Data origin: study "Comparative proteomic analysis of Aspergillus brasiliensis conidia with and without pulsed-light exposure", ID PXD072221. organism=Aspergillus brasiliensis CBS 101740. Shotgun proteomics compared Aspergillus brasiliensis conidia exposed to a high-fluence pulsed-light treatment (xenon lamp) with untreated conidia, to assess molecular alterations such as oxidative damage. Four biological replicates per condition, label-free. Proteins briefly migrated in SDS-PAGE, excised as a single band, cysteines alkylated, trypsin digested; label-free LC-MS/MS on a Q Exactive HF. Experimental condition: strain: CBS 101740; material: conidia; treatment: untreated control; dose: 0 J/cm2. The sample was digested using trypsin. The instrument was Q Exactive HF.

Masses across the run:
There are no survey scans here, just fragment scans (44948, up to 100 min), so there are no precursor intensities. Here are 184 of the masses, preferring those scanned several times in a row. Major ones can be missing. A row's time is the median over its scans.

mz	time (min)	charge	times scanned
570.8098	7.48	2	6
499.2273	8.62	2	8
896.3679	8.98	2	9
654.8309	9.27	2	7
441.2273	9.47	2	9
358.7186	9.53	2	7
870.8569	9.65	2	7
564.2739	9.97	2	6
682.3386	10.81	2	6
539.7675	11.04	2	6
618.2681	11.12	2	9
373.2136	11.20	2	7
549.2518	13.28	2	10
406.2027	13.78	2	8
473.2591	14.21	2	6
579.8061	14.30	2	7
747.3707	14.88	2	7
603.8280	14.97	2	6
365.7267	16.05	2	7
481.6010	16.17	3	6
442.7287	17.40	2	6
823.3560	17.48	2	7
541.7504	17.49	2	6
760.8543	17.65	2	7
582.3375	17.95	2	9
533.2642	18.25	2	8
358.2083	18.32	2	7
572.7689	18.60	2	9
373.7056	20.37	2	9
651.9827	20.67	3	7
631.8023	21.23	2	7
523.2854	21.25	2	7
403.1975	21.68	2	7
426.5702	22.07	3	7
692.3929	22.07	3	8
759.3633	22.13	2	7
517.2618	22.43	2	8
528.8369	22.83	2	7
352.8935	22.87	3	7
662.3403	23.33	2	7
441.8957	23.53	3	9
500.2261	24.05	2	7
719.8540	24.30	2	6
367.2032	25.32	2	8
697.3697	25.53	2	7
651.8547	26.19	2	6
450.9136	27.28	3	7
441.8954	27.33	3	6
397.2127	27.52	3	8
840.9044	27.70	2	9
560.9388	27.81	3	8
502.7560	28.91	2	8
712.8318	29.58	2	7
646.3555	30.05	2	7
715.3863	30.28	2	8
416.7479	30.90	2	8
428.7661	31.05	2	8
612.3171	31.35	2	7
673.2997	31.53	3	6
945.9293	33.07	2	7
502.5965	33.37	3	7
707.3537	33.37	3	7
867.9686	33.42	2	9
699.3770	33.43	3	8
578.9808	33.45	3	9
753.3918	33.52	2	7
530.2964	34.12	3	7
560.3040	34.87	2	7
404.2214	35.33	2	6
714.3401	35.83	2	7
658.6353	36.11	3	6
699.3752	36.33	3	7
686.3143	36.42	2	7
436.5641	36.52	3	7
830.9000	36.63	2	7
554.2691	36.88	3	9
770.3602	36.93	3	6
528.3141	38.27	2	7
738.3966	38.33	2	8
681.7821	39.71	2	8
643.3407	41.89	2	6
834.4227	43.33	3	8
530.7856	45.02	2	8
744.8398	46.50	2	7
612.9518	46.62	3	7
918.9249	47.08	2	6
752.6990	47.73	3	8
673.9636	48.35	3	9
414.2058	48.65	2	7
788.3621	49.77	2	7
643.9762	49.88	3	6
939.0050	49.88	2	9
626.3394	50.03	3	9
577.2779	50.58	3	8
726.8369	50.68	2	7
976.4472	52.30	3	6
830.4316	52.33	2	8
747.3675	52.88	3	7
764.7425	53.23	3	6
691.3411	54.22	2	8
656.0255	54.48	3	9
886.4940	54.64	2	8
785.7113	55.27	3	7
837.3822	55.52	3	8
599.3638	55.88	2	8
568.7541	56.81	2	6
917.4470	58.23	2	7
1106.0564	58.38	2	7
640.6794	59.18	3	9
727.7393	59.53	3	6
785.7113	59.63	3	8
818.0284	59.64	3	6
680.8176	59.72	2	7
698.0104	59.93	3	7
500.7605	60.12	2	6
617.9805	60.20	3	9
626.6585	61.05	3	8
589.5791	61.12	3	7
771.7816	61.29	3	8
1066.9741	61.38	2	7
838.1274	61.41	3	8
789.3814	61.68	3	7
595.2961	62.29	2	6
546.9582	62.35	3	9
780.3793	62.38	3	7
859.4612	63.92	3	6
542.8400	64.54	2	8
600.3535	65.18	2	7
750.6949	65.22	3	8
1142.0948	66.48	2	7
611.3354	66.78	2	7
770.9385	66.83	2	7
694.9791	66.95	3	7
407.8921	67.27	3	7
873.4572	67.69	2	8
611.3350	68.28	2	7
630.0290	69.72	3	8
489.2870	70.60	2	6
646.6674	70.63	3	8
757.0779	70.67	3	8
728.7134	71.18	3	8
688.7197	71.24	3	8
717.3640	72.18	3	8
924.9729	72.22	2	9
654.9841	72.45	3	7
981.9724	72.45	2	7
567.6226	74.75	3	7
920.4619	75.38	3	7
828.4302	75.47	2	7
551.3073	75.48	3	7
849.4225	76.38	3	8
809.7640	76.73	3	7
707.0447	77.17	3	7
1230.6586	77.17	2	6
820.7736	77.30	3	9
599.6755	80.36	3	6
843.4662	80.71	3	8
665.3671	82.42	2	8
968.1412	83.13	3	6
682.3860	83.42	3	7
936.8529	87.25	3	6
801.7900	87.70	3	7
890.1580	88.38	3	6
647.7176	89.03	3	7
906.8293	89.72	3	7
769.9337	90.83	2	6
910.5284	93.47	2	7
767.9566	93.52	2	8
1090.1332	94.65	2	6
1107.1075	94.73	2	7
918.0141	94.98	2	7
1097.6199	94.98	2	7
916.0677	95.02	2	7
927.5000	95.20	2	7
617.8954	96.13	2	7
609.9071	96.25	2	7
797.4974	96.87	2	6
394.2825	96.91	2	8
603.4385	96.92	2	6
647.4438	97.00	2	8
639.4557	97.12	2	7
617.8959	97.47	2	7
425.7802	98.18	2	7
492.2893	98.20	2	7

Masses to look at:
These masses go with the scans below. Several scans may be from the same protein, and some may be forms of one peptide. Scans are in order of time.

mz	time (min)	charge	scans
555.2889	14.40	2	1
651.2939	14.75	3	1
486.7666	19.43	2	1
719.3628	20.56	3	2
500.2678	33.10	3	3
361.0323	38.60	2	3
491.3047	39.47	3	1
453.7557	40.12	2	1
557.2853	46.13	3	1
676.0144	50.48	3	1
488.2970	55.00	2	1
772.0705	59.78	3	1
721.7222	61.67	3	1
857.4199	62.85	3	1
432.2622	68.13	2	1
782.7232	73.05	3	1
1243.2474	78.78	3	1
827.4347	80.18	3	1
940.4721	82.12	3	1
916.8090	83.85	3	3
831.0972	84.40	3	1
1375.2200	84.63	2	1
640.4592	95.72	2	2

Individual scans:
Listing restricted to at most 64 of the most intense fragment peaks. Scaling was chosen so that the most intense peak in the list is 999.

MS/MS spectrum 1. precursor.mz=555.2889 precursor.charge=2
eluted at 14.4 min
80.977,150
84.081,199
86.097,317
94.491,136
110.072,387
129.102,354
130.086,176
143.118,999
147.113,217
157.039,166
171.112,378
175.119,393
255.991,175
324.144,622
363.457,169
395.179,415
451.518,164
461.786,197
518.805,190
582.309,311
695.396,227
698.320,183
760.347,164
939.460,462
Putative peptide: AVEDLAQAHR [good]
From: Ankyrin repeat protein nuc-2 (ASPBRDRAFT_56070, A0A1L9UIL8)
Identified fragments:
mz,ion
143.118,a2
939.460,y8
175.119,y1
110.072,immonium H
171.112,b2
86.097,immonium L/I
582.309,y5
695.396,y6

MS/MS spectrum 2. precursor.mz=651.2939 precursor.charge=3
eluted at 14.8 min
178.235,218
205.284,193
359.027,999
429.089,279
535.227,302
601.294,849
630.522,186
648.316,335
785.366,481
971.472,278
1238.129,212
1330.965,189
Putative peptide: DSAHNAQEQSVHIEAC[+57.0215]R [good]
From: RNB domain-containing protein (ASPBRDRAFT_53918, A0A1L9UQA1)
Identified fragments:
mz,ion
785.366,y6
648.316,y5
535.227,y4
971.472,y8

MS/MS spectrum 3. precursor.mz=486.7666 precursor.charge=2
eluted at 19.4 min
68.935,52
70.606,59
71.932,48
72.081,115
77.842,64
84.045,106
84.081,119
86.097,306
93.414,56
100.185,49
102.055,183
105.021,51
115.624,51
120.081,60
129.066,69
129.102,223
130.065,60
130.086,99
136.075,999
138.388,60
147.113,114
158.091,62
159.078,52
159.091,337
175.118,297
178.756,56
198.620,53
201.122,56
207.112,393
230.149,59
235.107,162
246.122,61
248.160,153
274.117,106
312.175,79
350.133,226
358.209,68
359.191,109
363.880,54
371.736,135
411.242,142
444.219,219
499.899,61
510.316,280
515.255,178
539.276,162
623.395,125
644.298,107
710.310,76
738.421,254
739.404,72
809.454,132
Putative peptide: YADIVVHR [firm]
From: RNB domain-containing protein (ASPBRDRAFT_53918, A0A1L9UQA1)
Identified fragments:
mz,ion
136.075,immonium Y
207.112,a2
86.097,immonium L/I
175.118,y1
510.316,y4
738.421,y6
350.133,b3
235.107,b2
411.242,y3
809.454,y7
623.395,y5
72.081,immonium V
312.175,y2
158.091,y1-17
Looks chimeric with: SRAEAESWYQTK, 3+, precursor 485.90. Ions: y1 147.113, y2 248.160, b4 444.219, b5 515.255, y4 539.276, b6 644.298

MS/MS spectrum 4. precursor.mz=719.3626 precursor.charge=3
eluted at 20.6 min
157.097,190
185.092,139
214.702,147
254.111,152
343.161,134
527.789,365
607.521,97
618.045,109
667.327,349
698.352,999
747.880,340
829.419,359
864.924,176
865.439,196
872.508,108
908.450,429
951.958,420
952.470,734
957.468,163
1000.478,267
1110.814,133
Putative peptide: GVPSSAYVPEDERPKPANSR [good]
From: RNB domain-containing protein (ASPBRDRAFT_53918, A0A1L9UQA1)
Identified fragments:
mz,ion
698.352,y12^2+
908.450,y16^2+
951.958,y17^2+
527.789,y9^2+
829.419,y14^2+
667.327,y18^3+
747.880,y13^2+
1000.478,y18^2+
157.097,b2
864.924,y15^2+
185.092,internal PS
343.161,internal PSSA

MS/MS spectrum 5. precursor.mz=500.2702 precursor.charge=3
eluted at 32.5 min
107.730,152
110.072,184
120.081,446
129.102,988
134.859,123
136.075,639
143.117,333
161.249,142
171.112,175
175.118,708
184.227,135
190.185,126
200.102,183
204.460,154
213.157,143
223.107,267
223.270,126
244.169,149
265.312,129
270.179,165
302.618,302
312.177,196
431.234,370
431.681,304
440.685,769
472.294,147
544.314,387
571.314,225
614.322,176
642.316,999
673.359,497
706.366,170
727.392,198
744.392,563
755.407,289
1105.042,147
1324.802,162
Putative peptide: LRDAGELAELQQR [firm]
From: Phosphoglucomutase (ASPBRDRAFT_54541, A0A1L9UM74)
Identified fragments:
mz,ion
642.316,b6
175.118,y1
744.392,y6
673.359,y5
544.314,y4
431.234,y3
755.407,b7
614.322,a6

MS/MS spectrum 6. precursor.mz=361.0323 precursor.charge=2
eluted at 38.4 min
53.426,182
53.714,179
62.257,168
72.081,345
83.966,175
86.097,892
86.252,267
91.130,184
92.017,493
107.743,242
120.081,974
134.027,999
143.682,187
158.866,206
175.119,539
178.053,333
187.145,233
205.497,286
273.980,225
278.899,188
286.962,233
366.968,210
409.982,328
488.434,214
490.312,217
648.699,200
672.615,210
Putative peptide: unknown

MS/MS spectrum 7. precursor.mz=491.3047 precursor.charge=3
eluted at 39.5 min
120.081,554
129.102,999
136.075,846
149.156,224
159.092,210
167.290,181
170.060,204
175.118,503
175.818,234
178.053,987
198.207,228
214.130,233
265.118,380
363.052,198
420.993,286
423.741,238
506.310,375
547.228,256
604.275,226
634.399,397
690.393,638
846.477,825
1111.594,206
Putative peptide: KLVTALPDKAFLR [good]
From: RNB domain-containing protein (ASPBRDRAFT_53918, A0A1L9UQA1)
Identified fragments:
mz,ion
846.477,y7
120.081,immonium F
175.118,y1
634.399,y5
506.310,y4
423.741,y7^2+

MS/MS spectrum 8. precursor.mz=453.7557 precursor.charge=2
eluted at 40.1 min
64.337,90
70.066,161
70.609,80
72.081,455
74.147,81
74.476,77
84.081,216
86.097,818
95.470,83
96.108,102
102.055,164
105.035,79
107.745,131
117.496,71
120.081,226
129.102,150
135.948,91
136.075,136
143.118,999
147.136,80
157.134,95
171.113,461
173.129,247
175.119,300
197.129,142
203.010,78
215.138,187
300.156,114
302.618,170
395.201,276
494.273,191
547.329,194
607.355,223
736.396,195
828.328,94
Putative peptide: GIEIVYGR [firm]
From: Glycogen [starch] synthase (ASPBRDRAFT_117991, A0A1L9UVR9)
Identified fragments:
mz,ion
143.118,a2
86.097,immonium L/I
171.113,b2
72.081,immonium V
175.119,y1
395.201,y3
607.355,y5
736.396,y6
494.273,y4
102.055,immonium E
136.075,immonium Y
300.156,b3

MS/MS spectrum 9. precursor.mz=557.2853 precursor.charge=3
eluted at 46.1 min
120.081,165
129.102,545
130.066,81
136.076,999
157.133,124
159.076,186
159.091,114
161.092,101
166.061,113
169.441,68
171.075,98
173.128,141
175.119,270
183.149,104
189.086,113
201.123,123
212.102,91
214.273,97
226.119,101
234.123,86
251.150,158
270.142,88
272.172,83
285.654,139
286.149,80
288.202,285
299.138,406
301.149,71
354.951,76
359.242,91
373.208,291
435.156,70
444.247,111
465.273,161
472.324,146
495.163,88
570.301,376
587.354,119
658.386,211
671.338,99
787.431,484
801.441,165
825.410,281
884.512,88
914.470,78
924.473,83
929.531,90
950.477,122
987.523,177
Putative peptide: ASAAVEVEELTPSNPR [good]
From: Glycogen [starch] synthase (ASPBRDRAFT_117991, A0A1L9UVR9)
Identified fragments:
mz,ion
570.301,y5
175.119,y1
159.076,b2
285.654,y5^2+
671.338,y6
212.102,b3-18
272.172,y2
301.149,b4
Looks chimeric with: YYEADLALR, 2+, precursor 557.28. Ions: y2 288.202, y3 359.242, y4 472.324, y5 587.354, y6 658.386, y7 787.431

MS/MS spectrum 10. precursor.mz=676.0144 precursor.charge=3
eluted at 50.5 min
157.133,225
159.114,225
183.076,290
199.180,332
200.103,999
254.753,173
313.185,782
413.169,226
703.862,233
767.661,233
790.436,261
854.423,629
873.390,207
Putative peptide: AQLLPDAEGLYPQHM[+15.9949]VAR via the M+1 peak [tentative]
From: Ankyrin repeat protein nuc-2 (ASPBRDRAFT_56070, A0A1L9UIL8), if the peptide is right
Identified fragments:
mz,ion
200.103,b2
313.185,b3
854.423,y7
183.076,b2-17
790.436,y7-64
413.169,internal PDAE

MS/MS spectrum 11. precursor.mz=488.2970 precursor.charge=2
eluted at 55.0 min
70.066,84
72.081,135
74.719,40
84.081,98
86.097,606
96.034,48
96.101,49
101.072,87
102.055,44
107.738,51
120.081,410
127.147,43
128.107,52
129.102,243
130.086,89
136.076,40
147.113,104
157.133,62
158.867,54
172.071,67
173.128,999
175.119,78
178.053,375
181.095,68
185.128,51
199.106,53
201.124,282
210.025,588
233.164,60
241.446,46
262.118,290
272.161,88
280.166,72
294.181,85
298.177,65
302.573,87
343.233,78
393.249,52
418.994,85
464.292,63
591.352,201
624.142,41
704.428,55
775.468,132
Putative peptide: TVALPTVFK [firm]
From: Ankyrin repeat protein nuc-2 (ASPBRDRAFT_56070, A0A1L9UIL8)
Identified fragments:
mz,ion
173.128,a2
86.097,immonium L/I
120.081,immonium F
201.124,b2
129.102,y1-18
591.352,y5
72.081,immonium V
775.468,y7
147.113,y1
84.081,immonium K-17
130.086,y1-17
272.161,b3
294.181,y2
70.066,immonium P
280.166,internal PTV-18
181.095,internal PT-18
298.177,internal PTV
464.292,b5-18
157.133,internal AL-28
704.428,y6
199.106,internal PT
393.249,y3
185.128,internal AL

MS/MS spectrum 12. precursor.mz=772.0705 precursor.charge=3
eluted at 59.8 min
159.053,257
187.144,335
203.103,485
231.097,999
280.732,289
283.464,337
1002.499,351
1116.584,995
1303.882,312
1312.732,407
Putative peptide: TEVDAIMKNPVSGEDQQLLVK [tentative]
From: Eukaryotic translation initiation factor 3 subunit D (ASPBRDRAFT_198517, A0A1L9UB42), if the peptide is right
Identified fragments:
mz,ion
231.097,b2
1116.584,y10
203.103,a2
1312.732,y12
1002.499,b9

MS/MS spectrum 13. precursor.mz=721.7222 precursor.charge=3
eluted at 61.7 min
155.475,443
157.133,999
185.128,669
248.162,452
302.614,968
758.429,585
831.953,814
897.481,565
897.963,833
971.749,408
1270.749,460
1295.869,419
Putative peptide: IAGQMFSGTLGLLRPSSQATK [good]
From: RNB domain-containing protein (ASPBRDRAFT_53918, A0A1L9UQA1)
Identified fragments:
mz,ion
157.133,a2
831.953,y16^2+
185.128,b2
758.429,y15^2+
897.481,y17^2+
1270.749,y12
248.162,y2

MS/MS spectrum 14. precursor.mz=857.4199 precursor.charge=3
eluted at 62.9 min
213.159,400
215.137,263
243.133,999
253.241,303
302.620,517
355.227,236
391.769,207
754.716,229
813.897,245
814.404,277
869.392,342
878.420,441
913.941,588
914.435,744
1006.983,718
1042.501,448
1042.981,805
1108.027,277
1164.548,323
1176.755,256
Putative peptide: LELEAWAEGENIHFDTARPVDR via the M+2 peak [good]
From: Ankyrin repeat protein nuc-2 (ASPBRDRAFT_56070, A0A1L9UIL8)
Identified fragments:
mz,ion
243.133,b2
914.435,y16^2+ isotope
1006.983,y17^2+
913.941,y16^2+
1042.501,y18^2+
878.420,y15^2+
869.392,b15-17^2+
814.404,y14^2+ isotope
215.137,a2
813.897,y14^2+

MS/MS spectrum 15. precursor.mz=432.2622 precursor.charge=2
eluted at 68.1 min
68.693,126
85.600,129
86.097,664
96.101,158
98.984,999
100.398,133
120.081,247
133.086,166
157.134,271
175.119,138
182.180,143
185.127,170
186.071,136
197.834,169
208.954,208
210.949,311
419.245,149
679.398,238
Putative peptide: LAFLMLR [fair]
From: Aspartate--tRNA ligase, cytoplasmic (ASPBRDRAFT_123323, A0A1L9ULU7), if the peptide is right
Identified fragments:
mz,ion
86.097,immonium L/I
157.134,a2
120.081,immonium F
679.398,y5
185.127,b2
419.245,y3
175.119,y1

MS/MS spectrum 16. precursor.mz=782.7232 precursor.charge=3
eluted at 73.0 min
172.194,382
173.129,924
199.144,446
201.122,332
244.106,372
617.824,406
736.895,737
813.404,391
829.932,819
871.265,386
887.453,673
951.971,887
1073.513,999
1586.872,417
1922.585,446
Putative peptide: SIGWEDWSVANEGEAVLATRR [good]
From: RNB domain-containing protein (ASPBRDRAFT_53918, A0A1L9UQA1)
Identified fragments:
mz,ion
1073.513,y19^2+
173.129,a2
951.971,y17^2+
829.932,y15^2+
736.895,y14^2+
887.453,y16^2+
244.106,internal GW
201.122,b2

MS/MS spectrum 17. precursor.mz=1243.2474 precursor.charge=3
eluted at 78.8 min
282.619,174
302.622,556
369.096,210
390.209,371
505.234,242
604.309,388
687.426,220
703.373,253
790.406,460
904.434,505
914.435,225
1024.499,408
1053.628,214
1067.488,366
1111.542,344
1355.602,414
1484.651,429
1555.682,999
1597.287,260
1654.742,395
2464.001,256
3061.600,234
Putative peptide: NYRDQQVYGAGSSSLFAVQVAEDESSFSVVDNTR via the M+2 peak [good]; or NYRDQQVYGAGSSSLFAVQ[+0.9840]VAEDESSFSVVDNTR via the M+1 peak [speculative]
From: Eukaryotic translation initiation factor 3 subunit D (ASPBRDRAFT_198517, A0A1L9UB42)
Identified fragments (top candidate):
mz,ion
1555.682,y14
904.434,b7
790.406,y7
1484.651,y13
1355.602,y12
1024.499,y9
1654.742,y15
604.309,y5
390.209,y3
1067.488,b8
1111.542,y10
703.373,y6
505.234,y4
914.435,b17-17^2+

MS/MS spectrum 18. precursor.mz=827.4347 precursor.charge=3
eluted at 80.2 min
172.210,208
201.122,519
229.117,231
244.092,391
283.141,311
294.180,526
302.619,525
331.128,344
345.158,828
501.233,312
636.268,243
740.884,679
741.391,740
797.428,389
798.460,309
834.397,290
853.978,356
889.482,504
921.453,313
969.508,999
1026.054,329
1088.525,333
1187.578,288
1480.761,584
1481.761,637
Putative peptide: VSNELC[+57.0215]ALLPGEDRFTVSVVFK [good]
From: RNB domain-containing protein (ASPBRDRAFT_53918, A0A1L9UQA1)
Identified fragments:
mz,ion
969.508,y17^2+
345.158,internal LC[+57.0215]A
741.391,y13^2+ isotope
740.884,y13^2+
1481.761,y13 isotope
1480.761,y13
294.180,y2
201.122,internal TV
889.482,y16^2+
244.092,internal NE
797.428,y14^2+
853.978,y15^2+
1026.054,y18^2+
283.141,b3-18

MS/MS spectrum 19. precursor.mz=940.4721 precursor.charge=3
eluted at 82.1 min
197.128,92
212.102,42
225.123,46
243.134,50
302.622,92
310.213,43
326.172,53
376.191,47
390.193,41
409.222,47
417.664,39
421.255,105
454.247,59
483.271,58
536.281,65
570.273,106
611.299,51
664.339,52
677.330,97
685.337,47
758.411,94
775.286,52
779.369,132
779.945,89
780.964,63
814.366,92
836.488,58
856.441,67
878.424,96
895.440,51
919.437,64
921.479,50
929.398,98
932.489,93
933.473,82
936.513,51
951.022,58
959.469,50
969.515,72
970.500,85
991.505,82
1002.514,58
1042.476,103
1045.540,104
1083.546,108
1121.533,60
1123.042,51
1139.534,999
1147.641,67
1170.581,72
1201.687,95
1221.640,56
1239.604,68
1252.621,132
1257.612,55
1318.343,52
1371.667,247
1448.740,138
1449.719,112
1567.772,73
Putative peptide: VVFHPEFLNSSNPVLPLDYDDFVR [firm]
From: Glycogen [starch] synthase (ASPBRDRAFT_117991, A0A1L9UVR9)
Identified fragments:
mz,ion
1139.534,y9
1371.667,b12
1448.740,y12
1252.621,y10
1083.546,b9
570.273,y9^2+
421.255,y3
1042.476,y8
929.398,y7
677.330,b12-18^2+
814.366,y6
197.128,internal PV
1567.772,b14
969.515,b8
1170.581,b10
1239.604,b11-18
856.441,b7
536.281,y4
1121.533,y9-18
483.271,b4
1257.612,b11
326.172,internal PLD
310.213,internal PVL
212.102,internal NP

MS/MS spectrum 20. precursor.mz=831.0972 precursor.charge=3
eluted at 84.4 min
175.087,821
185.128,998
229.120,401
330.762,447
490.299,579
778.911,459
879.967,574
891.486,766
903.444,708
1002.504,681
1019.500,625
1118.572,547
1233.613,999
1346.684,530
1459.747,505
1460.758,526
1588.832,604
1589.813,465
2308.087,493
Putative peptide: ALEGDFVAVELLDVDEVWSQKK via the M+1 peak [good]
From: RNB domain-containing protein (ASPBRDRAFT_53918, A0A1L9UQA1)
Identified fragments:
mz,ion
1233.613,y10
185.128,b2
1002.504,y8-17
1019.500,y8
1588.832,y13
490.299,y4
879.967,y15^2+
1118.572,y9
1346.684,y11
229.120,internal VE

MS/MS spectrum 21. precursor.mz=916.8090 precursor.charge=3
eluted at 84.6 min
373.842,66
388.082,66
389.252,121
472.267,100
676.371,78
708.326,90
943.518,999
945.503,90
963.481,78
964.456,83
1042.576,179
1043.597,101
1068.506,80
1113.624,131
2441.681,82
Putative peptide: LSYDEVDAAIQGTSALAVPGITADTLR via the M+1 peak [tentative]
From: RNB domain-containing protein (ASPBRDRAFT_53918, A0A1L9UQA1), if the peptide is right
Identified fragments:
mz,ion
943.518,y9
1042.576,y10
1113.624,y11
389.252,y3
472.267,y9^2+
676.371,y6

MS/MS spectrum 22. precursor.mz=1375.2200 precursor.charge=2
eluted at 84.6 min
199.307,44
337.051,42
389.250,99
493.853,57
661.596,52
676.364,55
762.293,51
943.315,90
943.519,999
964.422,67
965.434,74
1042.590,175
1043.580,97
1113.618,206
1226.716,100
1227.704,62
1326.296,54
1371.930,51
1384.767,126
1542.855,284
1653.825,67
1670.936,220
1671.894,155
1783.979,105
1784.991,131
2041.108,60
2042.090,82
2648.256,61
Putative peptide: LSYDEVDAAIQGTSALAVPGITADTLR via the M+2 peak [tentative]; or LSYDEVDAAIQ[+0.9840]GTSALAVPGITADTLR via the M+1 peak [speculative]
From: RNB domain-containing protein (ASPBRDRAFT_53918, A0A1L9UQA1)
Identified fragments (top candidate):
mz,ion
943.519,y9
1542.855,y16
1670.936,y17
1113.618,y11
1042.590,y10
1784.991,y18 isotope
1384.767,y14
1783.979,y18
1226.716,y12
389.250,y3
965.434,b9 isotope
964.422,b9
2041.108,y21
676.364,y6

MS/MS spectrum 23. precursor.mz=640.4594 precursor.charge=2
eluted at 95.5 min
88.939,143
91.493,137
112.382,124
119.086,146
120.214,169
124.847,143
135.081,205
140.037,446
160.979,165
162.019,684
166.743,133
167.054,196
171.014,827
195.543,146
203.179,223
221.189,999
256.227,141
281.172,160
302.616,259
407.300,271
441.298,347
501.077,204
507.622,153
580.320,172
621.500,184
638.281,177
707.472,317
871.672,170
Putative peptide: unidentified

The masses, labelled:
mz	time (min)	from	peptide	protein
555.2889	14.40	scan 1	AVEDLAQAHR	Ankyrin repeat protein nuc-2 (A0A1L9UIL8)
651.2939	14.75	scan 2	DSAHNAQEQSVHIEAC[+57.0215]R	RNB domain-containing protein (A0A1L9UQA1)
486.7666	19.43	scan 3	YADIVVHR	RNB domain-containing protein (A0A1L9UQA1)
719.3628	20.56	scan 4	GVPSSAYVPEDERPKPANSR	RNB domain-containing protein (A0A1L9UQA1)
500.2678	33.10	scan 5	LRDAGELAELQQR	Phosphoglucomutase (A0A1L9UM74)
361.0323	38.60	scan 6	unassigned	-
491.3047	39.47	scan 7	KLVTALPDKAFLR	RNB domain-containing protein (A0A1L9UQA1)
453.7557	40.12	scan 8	GIEIVYGR	Glycogen [starch] synthase (A0A1L9UVR9)
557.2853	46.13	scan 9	ASAAVEVEELTPSNPR	Glycogen [starch] synthase (A0A1L9UVR9)
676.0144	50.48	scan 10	AQLLPDAEGLYPQHM[+15.9949]VAR via the M+1 peak (uncertain)	Ankyrin repeat protein nuc-2 (A0A1L9UIL8), if the peptide is right
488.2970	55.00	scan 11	TVALPTVFK	Ankyrin repeat protein nuc-2 (A0A1L9UIL8)
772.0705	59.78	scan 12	TEVDAIMKNPVSGEDQQLLVK (uncertain)	Eukaryotic translation initiation factor 3 subunit D (A0A1L9UB42), if the peptide is right
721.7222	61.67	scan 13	IAGQMFSGTLGLLRPSSQATK	RNB domain-containing protein (A0A1L9UQA1)
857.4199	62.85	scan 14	LELEAWAEGENIHFDTARPVDR via the M+2 peak	Ankyrin repeat protein nuc-2 (A0A1L9UIL8)
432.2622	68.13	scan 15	LAFLMLR (uncertain)	Aspartate--tRNA ligase, cytoplasmic (A0A1L9ULU7), if the peptide is right
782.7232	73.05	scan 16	SIGWEDWSVANEGEAVLATRR	RNB domain-containing protein (A0A1L9UQA1)
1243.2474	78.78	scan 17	NYRDQQVYGAGSSSLFAVQVAEDESSFSVVDNTR via the M+2 peak	Eukaryotic translation initiation factor 3 subunit D (A0A1L9UB42)
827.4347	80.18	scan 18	VSNELC[+57.0215]ALLPGEDRFTVSVVFK	RNB domain-containing protein (A0A1L9UQA1)
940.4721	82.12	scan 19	VVFHPEFLNSSNPVLPLDYDDFVR	Glycogen [starch] synthase (A0A1L9UVR9)
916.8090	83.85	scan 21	LSYDEVDAAIQGTSALAVPGITADTLR via the M+1 peak (uncertain)	RNB domain-containing protein (A0A1L9UQA1), if the peptide is right
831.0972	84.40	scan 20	ALEGDFVAVELLDVDEVWSQKK via the M+1 peak	RNB domain-containing protein (A0A1L9UQA1)
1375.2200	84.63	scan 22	LSYDEVDAAIQGTSALAVPGITADTLR via the M+2 peak (uncertain)	RNB domain-containing protein (A0A1L9UQA1)
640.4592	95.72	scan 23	unassigned	-

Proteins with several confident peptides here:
- Scans 1, 11 and 14: 3 peptides of Ankyrin repeat protein nuc-2 (ASPBRDRAFT_56070, A0A1L9UIL8). These scans cover residues 195-216, 669-677 and 808-817 of its 1038 residues. Scan 10 may belong here too.
- Scans 2, 3, 4, 7, 13, 16, 18, 20 and 22: 9 peptides of RNB domain-containing protein (ASPBRDRAFT_53918, A0A1L9UQA1). These scans cover residues 478-499, 596-616, 733-753, 829-850, 875-901, 966-978, 1070-1077, 1107-1123 and 1189-1208 of its 1370 residues. Scan 21 may belong here too.
- Scans 8, 9 and 19: 3 peptides of Glycogen [starch] synthase (ASPBRDRAFT_117991, A0A1L9UVR9). These scans cover residues 62-77, 89-96 and 469-492 of its 713 residues.